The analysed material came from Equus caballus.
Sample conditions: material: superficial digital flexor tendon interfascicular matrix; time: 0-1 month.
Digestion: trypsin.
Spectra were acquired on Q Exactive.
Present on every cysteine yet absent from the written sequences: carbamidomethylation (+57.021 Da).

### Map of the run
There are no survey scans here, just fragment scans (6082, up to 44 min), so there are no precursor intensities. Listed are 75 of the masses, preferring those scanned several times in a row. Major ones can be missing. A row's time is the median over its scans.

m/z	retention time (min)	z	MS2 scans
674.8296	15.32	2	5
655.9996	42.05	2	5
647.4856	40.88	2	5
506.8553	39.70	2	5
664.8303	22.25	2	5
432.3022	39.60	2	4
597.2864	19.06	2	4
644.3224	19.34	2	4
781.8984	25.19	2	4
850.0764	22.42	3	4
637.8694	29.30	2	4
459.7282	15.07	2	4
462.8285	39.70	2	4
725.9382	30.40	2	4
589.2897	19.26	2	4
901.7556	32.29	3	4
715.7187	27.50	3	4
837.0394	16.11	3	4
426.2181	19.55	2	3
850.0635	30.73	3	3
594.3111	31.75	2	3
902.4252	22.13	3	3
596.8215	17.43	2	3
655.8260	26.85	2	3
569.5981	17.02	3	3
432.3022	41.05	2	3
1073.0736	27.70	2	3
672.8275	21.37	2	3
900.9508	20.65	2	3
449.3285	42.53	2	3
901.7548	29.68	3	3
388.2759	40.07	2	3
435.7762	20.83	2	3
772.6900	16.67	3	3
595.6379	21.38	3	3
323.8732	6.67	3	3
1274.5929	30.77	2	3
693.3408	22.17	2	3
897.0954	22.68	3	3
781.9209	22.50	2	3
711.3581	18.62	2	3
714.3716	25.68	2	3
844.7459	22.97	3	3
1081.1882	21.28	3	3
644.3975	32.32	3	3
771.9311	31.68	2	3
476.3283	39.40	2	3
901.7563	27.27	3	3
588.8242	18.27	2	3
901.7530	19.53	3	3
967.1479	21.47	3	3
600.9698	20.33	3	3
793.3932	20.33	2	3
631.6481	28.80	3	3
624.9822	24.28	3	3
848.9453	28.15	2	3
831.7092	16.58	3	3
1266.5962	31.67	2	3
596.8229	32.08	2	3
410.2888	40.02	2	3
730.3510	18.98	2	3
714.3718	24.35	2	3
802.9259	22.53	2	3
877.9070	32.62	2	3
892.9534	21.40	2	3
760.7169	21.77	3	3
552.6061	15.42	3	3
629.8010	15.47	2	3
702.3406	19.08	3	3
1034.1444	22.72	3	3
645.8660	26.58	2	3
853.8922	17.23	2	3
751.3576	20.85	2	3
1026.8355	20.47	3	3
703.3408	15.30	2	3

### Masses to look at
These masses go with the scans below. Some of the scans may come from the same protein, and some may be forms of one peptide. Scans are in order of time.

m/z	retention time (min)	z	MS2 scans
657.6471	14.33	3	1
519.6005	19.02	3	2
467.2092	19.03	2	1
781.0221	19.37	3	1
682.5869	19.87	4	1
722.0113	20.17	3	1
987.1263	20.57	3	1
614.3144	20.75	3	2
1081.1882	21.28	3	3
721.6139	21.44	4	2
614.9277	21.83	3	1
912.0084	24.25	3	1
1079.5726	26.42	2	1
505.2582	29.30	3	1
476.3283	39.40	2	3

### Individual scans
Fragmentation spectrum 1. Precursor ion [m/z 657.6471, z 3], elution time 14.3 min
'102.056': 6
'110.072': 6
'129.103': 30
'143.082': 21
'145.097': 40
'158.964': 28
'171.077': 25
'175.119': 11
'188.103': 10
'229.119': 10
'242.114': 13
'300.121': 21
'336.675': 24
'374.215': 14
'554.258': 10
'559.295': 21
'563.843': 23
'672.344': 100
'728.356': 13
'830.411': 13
ID: unknown

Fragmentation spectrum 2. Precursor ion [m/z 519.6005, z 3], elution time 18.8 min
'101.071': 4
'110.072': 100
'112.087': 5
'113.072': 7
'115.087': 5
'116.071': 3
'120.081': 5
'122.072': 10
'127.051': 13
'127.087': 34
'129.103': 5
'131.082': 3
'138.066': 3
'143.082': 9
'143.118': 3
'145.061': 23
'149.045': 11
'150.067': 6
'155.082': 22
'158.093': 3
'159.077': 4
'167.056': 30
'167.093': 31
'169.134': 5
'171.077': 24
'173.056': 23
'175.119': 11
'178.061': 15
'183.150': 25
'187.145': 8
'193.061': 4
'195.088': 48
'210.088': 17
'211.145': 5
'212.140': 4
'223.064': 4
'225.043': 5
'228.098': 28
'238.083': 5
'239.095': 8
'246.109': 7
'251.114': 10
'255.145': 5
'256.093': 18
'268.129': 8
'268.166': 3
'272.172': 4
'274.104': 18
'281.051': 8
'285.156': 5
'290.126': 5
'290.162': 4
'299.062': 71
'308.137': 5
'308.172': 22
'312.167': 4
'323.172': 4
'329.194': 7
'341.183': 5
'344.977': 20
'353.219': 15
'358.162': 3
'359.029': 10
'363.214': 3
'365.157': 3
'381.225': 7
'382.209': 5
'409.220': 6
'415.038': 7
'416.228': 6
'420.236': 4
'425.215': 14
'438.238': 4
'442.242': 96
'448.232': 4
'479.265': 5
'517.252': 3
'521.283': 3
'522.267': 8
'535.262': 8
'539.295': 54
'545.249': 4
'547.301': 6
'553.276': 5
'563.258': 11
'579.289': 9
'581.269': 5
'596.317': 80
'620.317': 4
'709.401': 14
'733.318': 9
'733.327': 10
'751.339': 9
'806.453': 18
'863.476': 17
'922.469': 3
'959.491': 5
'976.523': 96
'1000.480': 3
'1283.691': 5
ID: unidentified

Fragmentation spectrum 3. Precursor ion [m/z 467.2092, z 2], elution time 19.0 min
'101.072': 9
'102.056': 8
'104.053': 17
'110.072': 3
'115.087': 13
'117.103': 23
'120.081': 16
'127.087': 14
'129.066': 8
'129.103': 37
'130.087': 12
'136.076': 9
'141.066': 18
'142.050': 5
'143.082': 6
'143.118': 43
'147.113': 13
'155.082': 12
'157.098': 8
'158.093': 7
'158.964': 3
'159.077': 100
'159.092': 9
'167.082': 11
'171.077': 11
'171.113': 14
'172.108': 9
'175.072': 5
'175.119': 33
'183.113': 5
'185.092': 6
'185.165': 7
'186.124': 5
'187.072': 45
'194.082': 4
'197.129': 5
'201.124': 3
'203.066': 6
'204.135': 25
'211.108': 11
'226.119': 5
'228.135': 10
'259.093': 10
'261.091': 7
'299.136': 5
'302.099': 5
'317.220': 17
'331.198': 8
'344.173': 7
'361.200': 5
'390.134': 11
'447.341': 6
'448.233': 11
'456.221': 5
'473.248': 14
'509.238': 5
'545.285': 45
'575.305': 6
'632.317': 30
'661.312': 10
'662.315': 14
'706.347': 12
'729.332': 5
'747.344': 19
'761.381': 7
ID: DADSPSWR (almost certain, 99%)
From: Unconventional myosin-Ic (MYO1C, A0A9L0TIM7)
Fragment matches: 175.12 = y1 +R, 361.20 = y2 +W, 448.23 = y3 +S, 545.29 = y4 +P, 632.32 = y5 +S, 747.34 = y6 +D, 187.07 = b2 +DA, 302.10 = b3 +D, 158.09 = y1-NH3, 344.17 = y2-NH3, 729.33 = y6-H2O, 159.08 = a2, 159.09 = immonium W

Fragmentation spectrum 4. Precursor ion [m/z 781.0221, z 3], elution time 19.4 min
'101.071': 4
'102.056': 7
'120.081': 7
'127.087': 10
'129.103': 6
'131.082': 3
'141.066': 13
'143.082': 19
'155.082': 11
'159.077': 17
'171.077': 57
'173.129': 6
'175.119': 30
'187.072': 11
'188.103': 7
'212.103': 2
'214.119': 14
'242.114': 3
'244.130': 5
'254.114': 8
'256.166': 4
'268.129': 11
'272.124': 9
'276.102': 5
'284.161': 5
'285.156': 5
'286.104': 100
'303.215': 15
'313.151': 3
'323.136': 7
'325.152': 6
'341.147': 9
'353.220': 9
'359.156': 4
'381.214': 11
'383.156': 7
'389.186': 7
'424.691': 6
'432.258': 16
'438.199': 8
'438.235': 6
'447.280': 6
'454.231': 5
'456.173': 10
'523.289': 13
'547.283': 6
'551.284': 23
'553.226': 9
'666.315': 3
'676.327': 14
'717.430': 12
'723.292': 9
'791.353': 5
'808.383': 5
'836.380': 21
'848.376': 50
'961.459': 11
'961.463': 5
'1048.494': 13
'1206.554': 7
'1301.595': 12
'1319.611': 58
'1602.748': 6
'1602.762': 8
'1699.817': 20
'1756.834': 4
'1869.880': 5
ID: GEP[Oxidation]GDP[Oxidation]GPP[Oxidation]GLP[Oxidation]GTSIGDEDEKR (about even, 50%) / GEPGDP[Oxidation]GP[Oxidation]P[Oxidation]GLP[Oxidation]GTSIGDEDEKR (less likely, 20%)
These differ only in where the modification sits.
From: Collagen type IV alpha 2 chain (COL4A2, F6Q0M8), if the peptide is right
Fragment matches for the leading candidate: 175.12 = y1 +R, 303.22 = y2 +K, 432.26 = y3 +E, 547.28 = y4 +D, 676.33 = y5 +E, 791.35 = y6 +D, 848.38 = y7 +G, 424.69 = y7(2+), 961.46 = y8 +I, 1048.49 = y9 +S, 1206.55 = y11 +GT, 1319.61 = y12 +P[Oxidation], 1602.76 = y15 +P[Oxidation]GL, 1699.82 = y16 +P, 1756.83 = y17 +G, 1869.88 = y18 +P[Oxidation], 187.07 = b2 +GE, 1301.60 = y12-H2O, 159.08 = a2, 272.12 = a3, 268.13 = int P[Oxidation]GP, 284.16 = int P[Oxidation]GL, 286.10 = int P[Oxidation]GD, 325.15 = int GPP[Oxidation]G, 359.16 = int P[Oxidation]GTS, 381.21 = int PP[Oxidation]GL, 383.16 = int DP[Oxidation]GP, 438.20 = int P[Oxidation]GPP[Oxidation]G, 454.23 = int P[Oxidation]GLP[Oxidation]G, 456.17 = int P[Oxidation]GDP[Oxidation]G, 551.28 = int P[Oxidation]GPP[Oxidation]GL, 553.23 = int P[Oxidation]GDP[Oxidation]GP, 102.06 = immonium E

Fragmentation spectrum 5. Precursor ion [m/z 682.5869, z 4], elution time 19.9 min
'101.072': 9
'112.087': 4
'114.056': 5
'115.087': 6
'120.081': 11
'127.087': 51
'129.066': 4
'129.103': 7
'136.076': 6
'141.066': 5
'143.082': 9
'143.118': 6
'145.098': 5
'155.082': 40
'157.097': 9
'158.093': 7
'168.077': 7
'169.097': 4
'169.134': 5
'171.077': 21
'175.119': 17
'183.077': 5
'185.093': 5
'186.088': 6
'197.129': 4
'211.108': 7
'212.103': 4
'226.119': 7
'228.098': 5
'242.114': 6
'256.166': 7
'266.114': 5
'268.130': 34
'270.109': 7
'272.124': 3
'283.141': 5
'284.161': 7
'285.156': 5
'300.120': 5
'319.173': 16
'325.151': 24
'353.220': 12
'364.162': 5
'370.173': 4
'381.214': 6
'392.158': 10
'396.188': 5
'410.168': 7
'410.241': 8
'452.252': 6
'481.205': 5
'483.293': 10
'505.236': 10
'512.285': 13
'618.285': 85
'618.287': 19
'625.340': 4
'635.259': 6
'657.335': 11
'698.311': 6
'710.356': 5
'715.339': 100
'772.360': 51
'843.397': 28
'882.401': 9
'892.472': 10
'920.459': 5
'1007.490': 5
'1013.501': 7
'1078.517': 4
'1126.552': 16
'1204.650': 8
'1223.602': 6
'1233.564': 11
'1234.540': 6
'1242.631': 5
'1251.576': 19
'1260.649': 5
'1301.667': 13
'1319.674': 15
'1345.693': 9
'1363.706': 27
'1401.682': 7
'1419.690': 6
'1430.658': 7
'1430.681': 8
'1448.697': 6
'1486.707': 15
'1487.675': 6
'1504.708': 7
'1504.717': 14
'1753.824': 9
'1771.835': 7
ID: QGPSGASGERGPP[Oxidation]GPVGPP[Oxidation]GLAGPP[Oxidation]GESGR (less likely, 35%)
From: Collagen type I alpha 1 chain (COL1A1, A0A9L0RB71), if the peptide is right
Fragment matches: 175.12 = y1 +R, 319.17 = y3 +SG, 505.24 = y5 +GE, 618.29 = y6 +P[Oxidation], 715.34 = y7 +P, 772.36 = y8 +G, 843.40 = y9 +A, 1013.50 = y11 +GL, 1126.55 = y12 +P[Oxidation], 1223.60 = y13 +P, 186.09 = b2 +QG, 283.14 = b3 +P, 370.17 = b4 +S, 1251.58 = b14, 1504.72 = b17 +PVG, 1771.84 = b20 +PP[Oxidation]G, 698.31 = y7-NH3, 168.08 = b2-H2O, 266.11 = b3-NH3, 410.17 = b5-NH3, 481.21 = b6-NH3, 1233.56 = b14-H2O, 1234.54 = b14-NH3, 1430.66 = b16-NH3, 1486.71 = b17-H2O, 1753.82 = b20-H2O, 101.07 = a1, 158.09 = a2, 127.09 = int GP-CO, 129.07 = int GA, 129.10 = int VG-CO, 143.08 = int P[Oxidation]G-CO, 155.08 = int GP, 157.10 = int VG, 169.13 = int PV-CO, 171.08 = int P[Oxidation]G, 185.09 = int PS, 197.13 = int PV, 211.11 = int PP[Oxidation], 226.12 = int AGP, 242.11 = int GPS, 268.13 = int GPP[Oxidation], 284.16 = int P[Oxidation]GL, 300.12 = int P[Oxidation]GE, 325.15 = int GPP[Oxidation]G, 381.21 = int PP[Oxidation]GL, 452.25 = int PP[Oxidation]GLA, 112.09 = immonium R-NH3

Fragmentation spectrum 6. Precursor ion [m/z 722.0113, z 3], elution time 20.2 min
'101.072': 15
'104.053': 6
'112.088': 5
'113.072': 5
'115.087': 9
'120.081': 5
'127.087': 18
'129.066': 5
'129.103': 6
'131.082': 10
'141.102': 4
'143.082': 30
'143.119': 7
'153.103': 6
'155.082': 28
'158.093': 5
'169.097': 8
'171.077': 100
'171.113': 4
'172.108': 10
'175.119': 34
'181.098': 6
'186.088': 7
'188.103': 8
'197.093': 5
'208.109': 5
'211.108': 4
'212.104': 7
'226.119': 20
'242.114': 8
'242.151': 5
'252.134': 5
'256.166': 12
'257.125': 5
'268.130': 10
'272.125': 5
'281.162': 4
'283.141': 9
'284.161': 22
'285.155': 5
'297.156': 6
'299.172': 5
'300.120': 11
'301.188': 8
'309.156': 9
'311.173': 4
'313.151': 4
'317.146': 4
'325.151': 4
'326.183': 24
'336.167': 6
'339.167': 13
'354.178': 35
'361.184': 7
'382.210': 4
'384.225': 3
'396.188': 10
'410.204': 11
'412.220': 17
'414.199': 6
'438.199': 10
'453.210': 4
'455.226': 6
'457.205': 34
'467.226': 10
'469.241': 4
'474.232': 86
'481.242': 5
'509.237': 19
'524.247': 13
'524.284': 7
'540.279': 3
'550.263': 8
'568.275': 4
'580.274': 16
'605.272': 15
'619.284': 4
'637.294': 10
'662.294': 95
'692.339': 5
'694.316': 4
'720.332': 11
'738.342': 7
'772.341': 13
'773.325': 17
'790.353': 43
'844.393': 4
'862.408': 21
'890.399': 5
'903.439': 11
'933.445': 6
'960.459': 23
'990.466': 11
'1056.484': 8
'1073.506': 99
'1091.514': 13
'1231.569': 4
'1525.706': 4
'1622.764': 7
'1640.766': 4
ID: GPAGAP[Oxidation]GP[Oxidation]PGAAGTP[Oxidation]GLQGMP[Oxidation]GER (about even, 40%) / GPAGAP[Oxidation]GPP[Oxidation]GAAGTP[Oxidation]GLQGMP[Oxidation]GER (less likely, 35%)
These differ only in where the modification sits.
From: Collagen type III alpha 1 chain (COL3A1, A0A9L0T3T3), if the peptide is right
Fragment matches for the leading candidate: 175.12 = y1 +R, 361.18 = y3 +GE, 181.10 = y3(2+), 474.23 = y4 +P[Oxidation], 605.27 = y5 +M, 662.29 = y6 +G, 790.35 = y7 +Q, 903.44 = y8 +L, 960.46 = y9 +G, 1073.51 = y10 +P[Oxidation], 1231.57 = y12 +GT, 1640.77 = y17, 155.08 = b2 +GP, 226.12 = b3 +A, 283.14 = b4 +G, 354.18 = b5 +A, 467.23 = b6 +P[Oxidation], 524.25 = b7 +G, 637.29 = b8 +P[Oxidation], 862.41 = b11 +PGA, 933.45 = b12 +A, 990.47 = b13 +G, 1091.51 = b14 +T, 158.09 = y1-NH3, 457.21 = y4-NH3, 772.34 = y7-H2O, 773.33 = y7-NH3, 1056.48 = y10-NH3, 1622.76 = y17-H2O, 208.11 = b3-H2O, 336.17 = b5-H2O, 619.28 = b8-H2O, 844.39 = b11-H2O, 127.09 = a2, 326.18 = a5, 115.09 = int AA-CO, 129.07 = int AG, 141.10 = int PA-CO, 143.08 = int AA, 143.12 = int GL-CO, 169.10 = int PA, 171.08 = int P[Oxidation]G, 171.11 = int GL, 186.09 = int QG, 211.11 = int P[Oxidation]P, 242.11 = int GAP[Oxidation], 242.15 = int LQ, 257.13 = int GAAG, 268.13 = int GP[Oxidation]P, 272.13 = int GTP[Oxidation], 284.16 = int P[Oxidation]GL, 297.16 = int PAGA, 299.17 = int GLQ, 300.12 = int P[Oxidation]GE, 313.15 = int AGAP[Oxidation], 325.15 = int GP[Oxidation]PG, 339.17 = int P[Oxidation]PGA, 410.20 = int PAGAP[Oxidation], 412.22 = int P[Oxidation]GLQ, 438.20 = int P[Oxidation]GP[Oxidation]PG, 455.23 = int PGAAGT, 469.24 = int P[Oxidation]GLQG, 509.24 = int P[Oxidation]GP[Oxidation]PGA, 101.07 = immonium Q, 104.05 = immonium M, 112.09 = immonium R-NH3

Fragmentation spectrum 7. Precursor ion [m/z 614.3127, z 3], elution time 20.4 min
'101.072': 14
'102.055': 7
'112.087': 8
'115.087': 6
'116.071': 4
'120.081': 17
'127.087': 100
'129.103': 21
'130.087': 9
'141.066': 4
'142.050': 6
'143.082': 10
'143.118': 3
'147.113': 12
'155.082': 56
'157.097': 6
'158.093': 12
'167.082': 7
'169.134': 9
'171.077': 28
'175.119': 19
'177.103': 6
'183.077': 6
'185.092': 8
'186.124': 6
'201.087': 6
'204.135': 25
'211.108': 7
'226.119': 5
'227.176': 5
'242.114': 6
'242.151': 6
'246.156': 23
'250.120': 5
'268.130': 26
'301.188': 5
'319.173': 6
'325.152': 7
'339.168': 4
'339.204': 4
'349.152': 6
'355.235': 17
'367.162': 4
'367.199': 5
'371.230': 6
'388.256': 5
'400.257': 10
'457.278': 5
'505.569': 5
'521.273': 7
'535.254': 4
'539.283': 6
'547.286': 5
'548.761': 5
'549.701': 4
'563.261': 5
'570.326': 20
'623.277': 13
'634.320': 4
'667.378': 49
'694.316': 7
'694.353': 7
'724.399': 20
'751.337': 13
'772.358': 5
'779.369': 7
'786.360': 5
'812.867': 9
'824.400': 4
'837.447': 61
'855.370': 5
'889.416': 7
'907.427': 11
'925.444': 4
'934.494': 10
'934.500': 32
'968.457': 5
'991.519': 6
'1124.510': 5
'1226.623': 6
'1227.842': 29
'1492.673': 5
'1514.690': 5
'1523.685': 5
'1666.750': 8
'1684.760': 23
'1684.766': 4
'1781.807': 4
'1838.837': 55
ID: VGPP[Oxidation]GPSGNAGPP[Oxidation]GPP[Oxidation]GPVGK (more likely than not, 65%)
From: Collagen type I alpha 1 chain (COL1A1, A0A9L0RB71), if the peptide is right
Fragment matches: 147.11 = y1 +K, 204.14 = y2 +G, 400.26 = y4 +PV, 457.28 = y5 +G, 570.33 = y6 +P[Oxidation], 667.38 = y7 +P, 724.40 = y8 +G, 837.45 = y9 +P[Oxidation], 934.50 = y10 +P, 991.52 = y11 +G, 157.10 = b2 +VG, 367.20 = b4 +PP[Oxidation], 521.27 = b6 +GP, 779.37 = b9 +SGN, 907.43 = b11 +AG, 130.09 = y1-NH3, 186.12 = y2-H2O, 889.42 = b11-H2O, 129.10 = a2, 339.20 = a4, 226.12 = int AGP, 242.11 = int GPS, 268.13 = int GPP[Oxidation], 325.15 = int GPP[Oxidation]G, 339.17 = int AGPP[Oxidation], 535.25 = int PP[Oxidation]GPP[Oxidation]G

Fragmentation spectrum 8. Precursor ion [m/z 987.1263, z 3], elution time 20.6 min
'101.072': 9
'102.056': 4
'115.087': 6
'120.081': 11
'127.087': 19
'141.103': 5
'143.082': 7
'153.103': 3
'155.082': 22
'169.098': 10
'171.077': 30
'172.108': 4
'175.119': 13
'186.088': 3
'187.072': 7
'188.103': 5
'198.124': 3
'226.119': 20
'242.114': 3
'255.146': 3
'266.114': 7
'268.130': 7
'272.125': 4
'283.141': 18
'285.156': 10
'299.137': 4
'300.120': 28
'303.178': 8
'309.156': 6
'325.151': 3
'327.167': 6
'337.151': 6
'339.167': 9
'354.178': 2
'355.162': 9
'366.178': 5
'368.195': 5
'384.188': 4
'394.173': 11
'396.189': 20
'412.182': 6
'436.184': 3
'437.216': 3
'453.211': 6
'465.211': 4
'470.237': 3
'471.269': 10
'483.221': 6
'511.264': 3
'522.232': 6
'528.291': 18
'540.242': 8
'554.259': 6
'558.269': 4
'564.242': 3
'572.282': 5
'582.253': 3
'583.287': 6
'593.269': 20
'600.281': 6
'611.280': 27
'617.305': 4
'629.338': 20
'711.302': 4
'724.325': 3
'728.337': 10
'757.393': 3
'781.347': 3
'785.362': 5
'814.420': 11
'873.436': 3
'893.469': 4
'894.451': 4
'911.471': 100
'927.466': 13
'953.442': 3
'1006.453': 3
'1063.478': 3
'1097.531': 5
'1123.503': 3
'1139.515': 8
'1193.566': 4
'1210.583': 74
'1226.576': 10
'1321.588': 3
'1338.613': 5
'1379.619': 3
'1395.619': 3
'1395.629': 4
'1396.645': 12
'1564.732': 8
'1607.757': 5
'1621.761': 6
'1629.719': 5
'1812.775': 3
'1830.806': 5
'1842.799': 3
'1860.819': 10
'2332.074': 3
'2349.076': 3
ID: GPP[Oxidation]GASGAP[Oxidation]GPQGFQGPAGEP[Oxidation]GEPGQTGPAGAR (more likely than not, 70%)
From: Collagen type I alpha 2 chain (COL1A2, F6RTI8), if the peptide is right
Fragment matches: 175.12 = y1 +R, 303.18 = y3 +GA, 471.27 = y5 +PA, 528.29 = y6 +G, 629.34 = y7 +T, 757.39 = y8 +Q, 814.42 = y9 +G, 911.47 = y10 +P, 1097.53 = y12 +GE, 1396.65 = y15 +GEP[Oxidation], 1564.73 = y17 +PA, 1621.76 = y18 +G, 2349.08 = y25, 155.08 = b2 +GP, 268.13 = b3 +P[Oxidation], 325.15 = b4 +G, 396.19 = b5 +A, 483.22 = b6 +S, 540.24 = b7 +G, 611.28 = b8 +A, 724.33 = b9 +P[Oxidation], 781.35 = b10 +G, 1006.45 = b12 +PQ, 1063.48 = b13 +G, 1338.61 = b15 +FQ, 1395.63 = b16 +G, 511.26 = y6-NH3, 894.45 = y10-NH3, 1379.62 = y15-NH3, 2332.07 = y25-NH3, 465.21 = b6-H2O, 522.23 = b7-H2O, 593.27 = b8-H2O, 1321.59 = b15-NH3, 127.09 = a2, 368.20 = a5, 583.29 = a8, 141.10 = int PA-CO, 143.08 = int P[Oxidation]G-CO, 169.10 = int PA, 171.08 = int P[Oxidation]G, 186.09 = int QG, 187.07 = int GE, 198.12 = int PQ-CO, 226.12 = int PQ, 242.11 = int P[Oxidation]GA, 283.14 = int GPQ, 299.14 = int GAP[Oxidation]G, 300.12 = int GEP[Oxidation], 327.17 = int TGPA, 339.17 = int PP[Oxidation]GA, 354.18 = int QGPA, 355.16 = int PAGE, 384.19 = int PGQT, 412.18 = int EPGQ, 453.21 = int P[Oxidation]GPQG, 558.27 = int PQGFQ, 582.25 = int P[Oxidation]GEPGQ, 600.28 = int P[Oxidation]GPQGF, 101.07 = immonium Q, 102.06 = immonium E, 120.08 = immonium F

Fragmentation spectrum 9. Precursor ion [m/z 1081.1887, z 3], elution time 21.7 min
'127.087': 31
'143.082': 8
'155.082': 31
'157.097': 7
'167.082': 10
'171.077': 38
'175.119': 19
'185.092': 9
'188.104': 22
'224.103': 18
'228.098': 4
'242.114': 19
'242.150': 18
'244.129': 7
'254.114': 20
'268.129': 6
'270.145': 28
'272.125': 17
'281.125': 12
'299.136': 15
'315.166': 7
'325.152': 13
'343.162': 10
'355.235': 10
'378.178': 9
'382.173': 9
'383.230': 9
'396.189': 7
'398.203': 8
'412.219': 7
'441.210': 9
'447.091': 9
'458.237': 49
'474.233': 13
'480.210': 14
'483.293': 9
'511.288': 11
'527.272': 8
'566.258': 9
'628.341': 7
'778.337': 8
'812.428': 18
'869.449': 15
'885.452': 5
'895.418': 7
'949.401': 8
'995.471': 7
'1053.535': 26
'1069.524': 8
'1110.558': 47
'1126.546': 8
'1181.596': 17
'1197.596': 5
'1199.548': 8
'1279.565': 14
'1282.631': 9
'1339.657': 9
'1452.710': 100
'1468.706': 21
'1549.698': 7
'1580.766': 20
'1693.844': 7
ID: GPSGPP[Oxidation]GP[Oxidation]DGNKGEP[Oxidation]GVLGAP[Oxidation]GTAGPSGPSGLPGER (more likely than not, 70%)
From: Collagen type I alpha 2 chain (COL1A2, F6RTI8), if the peptide is right
Fragment matches: 175.12 = y1 +R, 458.24 = y4 +PGE, 628.34 = y6 +GL, 812.43 = y8 +PS, 869.45 = y9 +G, 1053.54 = y11 +PS, 527.27 = y11(2+), 1110.56 = y12 +G, 1181.60 = y13 +A, 1282.63 = y14 +T, 1339.66 = y15 +G, 1452.71 = y16 +P[Oxidation], 1580.77 = y18 +GA, 1693.84 = y19 +L, 155.08 = b2 +GP, 242.11 = b3 +S, 299.14 = b4 +G, 396.19 = b5 +P, 566.26 = b7 +P[Oxidation]G, 1279.57 = b14, 895.42 = b20(2+), 441.21 = y4-NH3, 398.20 = y8-NH3(2+), 224.10 = b3-H2O, 281.13 = b4-H2O, 378.18 = b5-H2O, 127.09 = a2, 143.08 = int P[Oxidation]G-CO, 157.10 = int GV, 167.08 = int PS-H2O, 171.08 = int P[Oxidation]G, 185.09 = int PS, 242.15 = int LGA, 254.11 = int P[Oxidation]GT-H2O, 268.13 = int GPP[Oxidation], 270.15 = int P[Oxidation]GV, 272.13 = int P[Oxidation]GT, 315.17 = int KGE, 325.15 = int GPP[Oxidation]G, 343.16 = int AP[Oxidation]GT, 383.23 = int P[Oxidation]GVL, 511.29 = int P[Oxidation]GVLGA

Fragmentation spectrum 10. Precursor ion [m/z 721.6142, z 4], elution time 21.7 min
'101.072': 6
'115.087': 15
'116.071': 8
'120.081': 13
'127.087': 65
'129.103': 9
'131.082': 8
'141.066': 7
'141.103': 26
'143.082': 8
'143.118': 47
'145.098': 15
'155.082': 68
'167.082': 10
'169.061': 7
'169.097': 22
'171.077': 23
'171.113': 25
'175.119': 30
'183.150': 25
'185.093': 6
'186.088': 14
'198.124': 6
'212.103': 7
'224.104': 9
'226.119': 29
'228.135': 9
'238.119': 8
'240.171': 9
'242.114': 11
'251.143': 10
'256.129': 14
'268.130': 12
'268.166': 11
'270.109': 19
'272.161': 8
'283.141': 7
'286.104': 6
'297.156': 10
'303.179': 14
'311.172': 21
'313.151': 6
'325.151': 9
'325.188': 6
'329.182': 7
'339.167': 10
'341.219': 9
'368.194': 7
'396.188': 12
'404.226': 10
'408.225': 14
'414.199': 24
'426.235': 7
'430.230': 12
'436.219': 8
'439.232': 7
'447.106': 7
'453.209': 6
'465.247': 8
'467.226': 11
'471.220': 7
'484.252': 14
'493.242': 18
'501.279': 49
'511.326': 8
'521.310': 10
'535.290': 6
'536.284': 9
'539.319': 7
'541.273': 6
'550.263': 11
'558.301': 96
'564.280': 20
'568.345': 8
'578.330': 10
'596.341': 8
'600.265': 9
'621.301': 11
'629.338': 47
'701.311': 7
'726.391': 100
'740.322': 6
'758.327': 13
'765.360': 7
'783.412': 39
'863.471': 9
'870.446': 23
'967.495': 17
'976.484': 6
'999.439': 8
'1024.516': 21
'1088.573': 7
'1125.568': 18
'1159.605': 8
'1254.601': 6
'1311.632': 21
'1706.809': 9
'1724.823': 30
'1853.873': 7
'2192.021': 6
ID: GLTGPIGPP[Oxidation]GPAGAP[Oxidation]GDKGETGPSGPAGPTGAR (more likely than not, 70%)
From: Collagen type I alpha 1 chain (COL1A1, A0A9L0RB71), if the peptide is right
Fragment matches: 175.12 = y1 +R, 303.18 = y3 +GA, 404.23 = y4 +T, 501.28 = y5 +P, 251.14 = y5(2+), 558.30 = y6 +G, 629.34 = y7 +A, 726.39 = y8 +P, 783.41 = y9 +G, 870.45 = y10 +S, 967.50 = y11 +P, 484.25 = y11(2+), 1024.52 = y12 +G, 1125.57 = y13 +T, 1254.60 = y14 +E, 1311.63 = y15 +G, 1724.82 = y19, 171.11 = b2 +GL, 272.16 = b3 +T, 329.18 = b4 +G, 426.24 = b5 +P, 539.32 = b6 +I, 596.34 = b7 +G, 863.47 = b10 +PP[Oxidation]G, 1088.57 = b13 +PAG, 1159.61 = b14 +A, 541.27 = y6-NH3, 1706.81 = y19-H2O, 311.17 = b4-H2O, 408.23 = b5-H2O, 521.31 = b6-H2O, 578.33 = b7-H2O, 143.12 = a2, 511.33 = a6, 568.35 = a7, 127.09 = int GP-CO, 141.10 = int PA-CO, 143.08 = int P[Oxidation]G-CO, 155.08 = int GP, 169.10 = int PA, 171.08 = int P[Oxidation]G, 185.09 = int AP[Oxidation], 226.12 = int GPA, 238.12 = int TGP-H2O, 242.11 = int GAP[Oxidation], 256.13 = int TGP, 268.13 = int GPP[Oxidation], 268.17 = int GPI, 283.14 = int GPAG, 286.10 = int P[Oxidation]GD, 297.16 = int PAGA, 313.15 = int AGAP[Oxidation], 325.15 = int GPP[Oxidation]G, 325.19 = int GPIG, 339.17 = int P[Oxidation]GPA, 396.19 = int P[Oxidation]GPAG, 414.20 = int P[Oxidation]GDK, 436.22 = int PP[Oxidation]GPA, 467.23 = int P[Oxidation]GPAGA, 471.22 = int P[Oxidation]GDKG, 493.24 = int PP[Oxidation]GPAG, 535.29 = int PIGPP[Oxidation]G, 600.27 = int P[Oxidation]GDKGE

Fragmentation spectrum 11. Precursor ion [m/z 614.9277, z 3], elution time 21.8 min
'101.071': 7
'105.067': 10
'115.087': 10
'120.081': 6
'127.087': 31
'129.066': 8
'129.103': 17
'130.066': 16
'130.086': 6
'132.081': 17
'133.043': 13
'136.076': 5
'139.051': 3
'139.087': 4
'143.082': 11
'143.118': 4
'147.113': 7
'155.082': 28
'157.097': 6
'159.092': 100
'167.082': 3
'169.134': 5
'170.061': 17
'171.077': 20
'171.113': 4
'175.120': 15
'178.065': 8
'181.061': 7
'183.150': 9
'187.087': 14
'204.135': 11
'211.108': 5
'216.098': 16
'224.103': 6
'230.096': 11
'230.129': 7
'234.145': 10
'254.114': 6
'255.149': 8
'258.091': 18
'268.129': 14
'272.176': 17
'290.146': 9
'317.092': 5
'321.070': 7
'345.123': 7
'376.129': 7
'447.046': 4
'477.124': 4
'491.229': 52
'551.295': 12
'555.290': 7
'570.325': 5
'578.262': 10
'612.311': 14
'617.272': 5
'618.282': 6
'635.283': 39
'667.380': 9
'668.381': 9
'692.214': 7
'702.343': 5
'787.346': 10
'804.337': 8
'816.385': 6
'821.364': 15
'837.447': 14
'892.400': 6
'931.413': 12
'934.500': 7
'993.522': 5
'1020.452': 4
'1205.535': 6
ID: SQCCSSLGAAWGSPCSK (almost certain, 99%)
From: Fibrillin-1 (FBN1, F7CKI7)
Fragment matches: 147.11 = y1 +K, 234.15 = y2 +S, 491.23 = y4 +PC, 578.26 = y5 +S, 635.28 = y6 +G, 821.36 = y7 +W, 892.40 = y8 +A, 1020.45 = y10 +GA, 216.10 = b2 +SQ, 376.13 = b3 +C, 129.10 = y1-H2O, 130.09 = y1-NH3, 617.27 = y6-H2O, 804.34 = y7-NH3, 692.21 = b6-H2O, 345.12 = int SPC, 101.07 = immonium Q, 133.04 = immonium C(cam), 159.09 = immonium W

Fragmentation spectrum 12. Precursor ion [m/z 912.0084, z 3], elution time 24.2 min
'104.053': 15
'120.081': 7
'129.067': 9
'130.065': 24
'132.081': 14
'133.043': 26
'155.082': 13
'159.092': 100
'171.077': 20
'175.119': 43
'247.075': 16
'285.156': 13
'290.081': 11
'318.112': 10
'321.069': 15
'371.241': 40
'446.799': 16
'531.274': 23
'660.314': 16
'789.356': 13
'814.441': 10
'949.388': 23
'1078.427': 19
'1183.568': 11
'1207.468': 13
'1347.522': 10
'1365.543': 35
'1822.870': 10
ID: MDACCCSVGAAWGTEECEECPVR (highly likely, 90%)
From: Fibrillin-1 (FBN1, F7CKI7)
Fragment matches: 175.12 = y1 +R, 371.24 = y3 +PV, 531.27 = y4 +C, 660.31 = y5 +E, 789.36 = y6 +E, 949.39 = y7 +C, 1078.43 = y8 +E, 1207.47 = y9 +E, 1365.54 = y11 +GT, 247.08 = b2 +MD, 318.11 = b3 +A, 1347.52 = y11-H2O, 129.07 = int GA, 290.08 = int EC, 321.07 = int CC, 104.05 = immonium M, 133.04 = immonium C(cam), 159.09 = immonium W

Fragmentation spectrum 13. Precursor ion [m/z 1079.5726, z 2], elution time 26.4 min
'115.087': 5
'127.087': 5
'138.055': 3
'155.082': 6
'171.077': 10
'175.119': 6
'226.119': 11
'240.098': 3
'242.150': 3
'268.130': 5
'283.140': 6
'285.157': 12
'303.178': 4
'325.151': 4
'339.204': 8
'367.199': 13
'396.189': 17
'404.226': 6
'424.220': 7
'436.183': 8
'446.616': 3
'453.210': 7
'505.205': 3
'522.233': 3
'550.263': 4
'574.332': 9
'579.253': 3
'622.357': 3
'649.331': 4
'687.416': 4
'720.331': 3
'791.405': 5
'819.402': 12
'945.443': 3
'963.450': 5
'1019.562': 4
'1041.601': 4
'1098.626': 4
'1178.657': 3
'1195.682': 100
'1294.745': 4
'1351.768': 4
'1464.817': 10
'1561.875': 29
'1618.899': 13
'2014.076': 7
ID: GSP[Oxidation]GPQGPP[Oxidation]GVPGPSGLIGITGAR (more likely than not, 75%)
From: Collagen type III alpha 1 chain (COL3A1, A0A9L0T3T3), if the peptide is right
Fragment matches: 175.12 = y1 +R, 303.18 = y3 +GA, 404.23 = y4 +T, 574.33 = y6 +GI, 687.42 = y7 +I, 1041.60 = y11, 1098.63 = y12 +G, 1195.68 = y13 +P, 1294.75 = y14 +V, 1351.77 = y15 +G, 1464.82 = y16 +P[Oxidation], 1561.88 = y17 +P, 1618.90 = y18 +G, 2014.08 = y22, 963.45 = b11, 1178.66 = y13-NH3, 240.10 = b3-H2O, 522.23 = b6-H2O, 579.25 = b7-H2O, 945.44 = b11-H2O, 127.09 = int GP-CO, 155.08 = int GP, 171.08 = int P[Oxidation]G, 226.12 = int PQ, 268.13 = int P[Oxidation]GP, 283.14 = int GPQ, 325.15 = int GPP[Oxidation]G, 367.20 = int PP[Oxidation]GV, 396.19 = int P[Oxidation]GPQ, 424.22 = int P[Oxidation]GVPG, 453.21 = int P[Oxidation]GPQG, 550.26 = int P[Oxidation]GPQGP

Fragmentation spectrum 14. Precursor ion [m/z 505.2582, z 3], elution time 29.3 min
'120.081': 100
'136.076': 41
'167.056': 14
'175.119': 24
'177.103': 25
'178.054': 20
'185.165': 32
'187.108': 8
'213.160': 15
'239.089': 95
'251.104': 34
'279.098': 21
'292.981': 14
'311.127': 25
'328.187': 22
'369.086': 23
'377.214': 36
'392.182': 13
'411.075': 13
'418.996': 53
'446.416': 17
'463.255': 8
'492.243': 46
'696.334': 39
ID: unknown

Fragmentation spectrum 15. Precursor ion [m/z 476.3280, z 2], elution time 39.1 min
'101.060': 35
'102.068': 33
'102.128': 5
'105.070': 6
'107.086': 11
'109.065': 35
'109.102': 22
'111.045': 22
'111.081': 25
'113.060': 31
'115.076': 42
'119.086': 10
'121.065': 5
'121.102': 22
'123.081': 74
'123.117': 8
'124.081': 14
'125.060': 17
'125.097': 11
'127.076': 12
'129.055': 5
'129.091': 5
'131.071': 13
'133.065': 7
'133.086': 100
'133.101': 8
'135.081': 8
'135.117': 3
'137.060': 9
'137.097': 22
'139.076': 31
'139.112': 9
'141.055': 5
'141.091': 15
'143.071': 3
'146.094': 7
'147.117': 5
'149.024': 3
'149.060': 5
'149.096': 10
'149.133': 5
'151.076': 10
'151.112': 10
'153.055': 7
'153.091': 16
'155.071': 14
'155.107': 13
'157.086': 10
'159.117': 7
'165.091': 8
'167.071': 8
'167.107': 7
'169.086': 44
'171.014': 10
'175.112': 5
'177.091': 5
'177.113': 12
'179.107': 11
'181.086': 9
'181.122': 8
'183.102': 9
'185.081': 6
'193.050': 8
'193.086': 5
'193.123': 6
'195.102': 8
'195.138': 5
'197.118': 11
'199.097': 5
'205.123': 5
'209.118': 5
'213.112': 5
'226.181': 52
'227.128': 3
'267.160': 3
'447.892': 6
ID: unknown

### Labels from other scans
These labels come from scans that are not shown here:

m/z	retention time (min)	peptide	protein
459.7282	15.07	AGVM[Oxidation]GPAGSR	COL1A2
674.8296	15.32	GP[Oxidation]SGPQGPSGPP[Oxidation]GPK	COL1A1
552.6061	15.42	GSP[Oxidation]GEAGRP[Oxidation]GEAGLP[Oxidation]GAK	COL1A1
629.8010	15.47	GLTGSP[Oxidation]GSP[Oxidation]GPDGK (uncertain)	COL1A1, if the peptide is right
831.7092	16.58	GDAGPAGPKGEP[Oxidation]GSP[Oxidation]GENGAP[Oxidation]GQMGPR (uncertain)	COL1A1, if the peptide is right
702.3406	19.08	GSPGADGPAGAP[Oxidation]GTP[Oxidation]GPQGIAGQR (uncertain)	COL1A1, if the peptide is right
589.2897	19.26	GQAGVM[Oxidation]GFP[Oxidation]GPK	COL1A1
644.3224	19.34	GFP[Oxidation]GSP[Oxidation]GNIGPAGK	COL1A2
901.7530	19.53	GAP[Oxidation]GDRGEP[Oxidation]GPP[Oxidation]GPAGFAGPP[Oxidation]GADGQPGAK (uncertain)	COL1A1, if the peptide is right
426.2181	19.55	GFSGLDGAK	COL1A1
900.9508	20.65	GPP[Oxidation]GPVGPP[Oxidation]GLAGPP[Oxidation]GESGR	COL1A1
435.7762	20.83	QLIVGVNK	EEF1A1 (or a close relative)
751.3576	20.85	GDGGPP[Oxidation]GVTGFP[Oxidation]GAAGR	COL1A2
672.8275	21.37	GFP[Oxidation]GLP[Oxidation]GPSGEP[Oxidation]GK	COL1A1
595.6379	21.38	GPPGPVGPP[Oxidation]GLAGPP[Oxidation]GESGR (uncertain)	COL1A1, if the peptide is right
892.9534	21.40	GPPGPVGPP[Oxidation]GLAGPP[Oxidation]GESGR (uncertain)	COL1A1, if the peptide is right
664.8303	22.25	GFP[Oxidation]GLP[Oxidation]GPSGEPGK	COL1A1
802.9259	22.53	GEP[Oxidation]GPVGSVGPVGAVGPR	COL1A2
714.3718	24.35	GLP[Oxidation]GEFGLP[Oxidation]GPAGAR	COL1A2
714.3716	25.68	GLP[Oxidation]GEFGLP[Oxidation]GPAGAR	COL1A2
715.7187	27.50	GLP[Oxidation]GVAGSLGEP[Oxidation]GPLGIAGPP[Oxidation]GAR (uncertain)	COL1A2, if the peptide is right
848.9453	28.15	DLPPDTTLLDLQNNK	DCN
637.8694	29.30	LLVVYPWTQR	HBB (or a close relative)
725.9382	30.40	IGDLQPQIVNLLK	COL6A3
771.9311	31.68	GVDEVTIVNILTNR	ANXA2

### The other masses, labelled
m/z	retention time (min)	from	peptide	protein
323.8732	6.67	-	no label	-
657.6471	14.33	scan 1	no label	-
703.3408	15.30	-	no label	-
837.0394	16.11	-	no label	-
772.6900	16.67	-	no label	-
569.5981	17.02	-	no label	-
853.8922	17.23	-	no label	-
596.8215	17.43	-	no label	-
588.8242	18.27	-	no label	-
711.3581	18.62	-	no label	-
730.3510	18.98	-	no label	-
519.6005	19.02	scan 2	no label	-
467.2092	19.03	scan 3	DADSPSWR	MYO1C
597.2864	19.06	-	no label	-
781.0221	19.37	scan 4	GEP[Oxidation]GDP[Oxidation]GPP[Oxidation]GLP[Oxidation]GTSIGDEDEKR (uncertain)	COL4A2, if the peptide is right
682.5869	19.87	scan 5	QGPSGASGERGPP[Oxidation]GPVGPP[Oxidation]GLAGPP[Oxidation]GESGR (only a guess)	COL1A1, if the peptide is right
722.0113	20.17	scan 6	GPAGAP[Oxidation]GP[Oxidation]PGAAGTP[Oxidation]GLQGMP[Oxidation]GER (only a guess)	COL3A1, if the peptide is right
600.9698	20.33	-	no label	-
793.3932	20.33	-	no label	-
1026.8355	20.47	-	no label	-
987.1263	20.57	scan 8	GPP[Oxidation]GASGAP[Oxidation]GPQGFQGPAGEP[Oxidation]GEPGQTGPAGAR (uncertain)	COL1A2, if the peptide is right
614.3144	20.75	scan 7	VGPP[Oxidation]GPSGNAGPP[Oxidation]GPP[Oxidation]GPVGK (uncertain)	COL1A1, if the peptide is right
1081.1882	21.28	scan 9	GPSGPP[Oxidation]GP[Oxidation]DGNKGEP[Oxidation]GVLGAP[Oxidation]GTAGPSGPSGLPGER (uncertain)	COL1A2, if the peptide is right
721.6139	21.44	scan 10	GLTGPIGPP[Oxidation]GPAGAP[Oxidation]GDKGETGPSGPAGPTGAR (uncertain)	COL1A1, if the peptide is right
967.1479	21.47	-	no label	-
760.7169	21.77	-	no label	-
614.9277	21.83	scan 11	SQCCSSLGAAWGSPCSK	FBN1
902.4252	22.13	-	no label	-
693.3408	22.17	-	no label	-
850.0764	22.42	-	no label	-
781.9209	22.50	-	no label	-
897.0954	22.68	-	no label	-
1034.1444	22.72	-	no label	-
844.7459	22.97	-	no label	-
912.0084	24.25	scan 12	MDACCCSVGAAWGTEECEECPVR	FBN1
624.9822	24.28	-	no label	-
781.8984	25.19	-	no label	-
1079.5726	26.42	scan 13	GSP[Oxidation]GPQGPP[Oxidation]GVPGPSGLIGITGAR (uncertain)	COL3A1, if the peptide is right
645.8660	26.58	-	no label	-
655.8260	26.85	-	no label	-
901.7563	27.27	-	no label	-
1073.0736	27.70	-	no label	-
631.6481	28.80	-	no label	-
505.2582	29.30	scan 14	no label	-
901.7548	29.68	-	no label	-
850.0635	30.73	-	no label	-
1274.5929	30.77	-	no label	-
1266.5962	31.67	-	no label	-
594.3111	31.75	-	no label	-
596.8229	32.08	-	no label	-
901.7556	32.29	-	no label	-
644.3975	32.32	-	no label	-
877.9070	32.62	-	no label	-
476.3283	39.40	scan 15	no label	-
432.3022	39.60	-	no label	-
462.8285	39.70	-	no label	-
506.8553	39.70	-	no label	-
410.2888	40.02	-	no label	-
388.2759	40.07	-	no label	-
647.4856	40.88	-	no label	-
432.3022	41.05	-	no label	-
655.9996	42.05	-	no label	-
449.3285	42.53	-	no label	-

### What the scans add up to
- Scans 11 and 12: 2 peptides of Fibrillin-1 (FBN1, F7CKI7). These scans cover residues 876-892 and 980-1002 of its 2874 residues.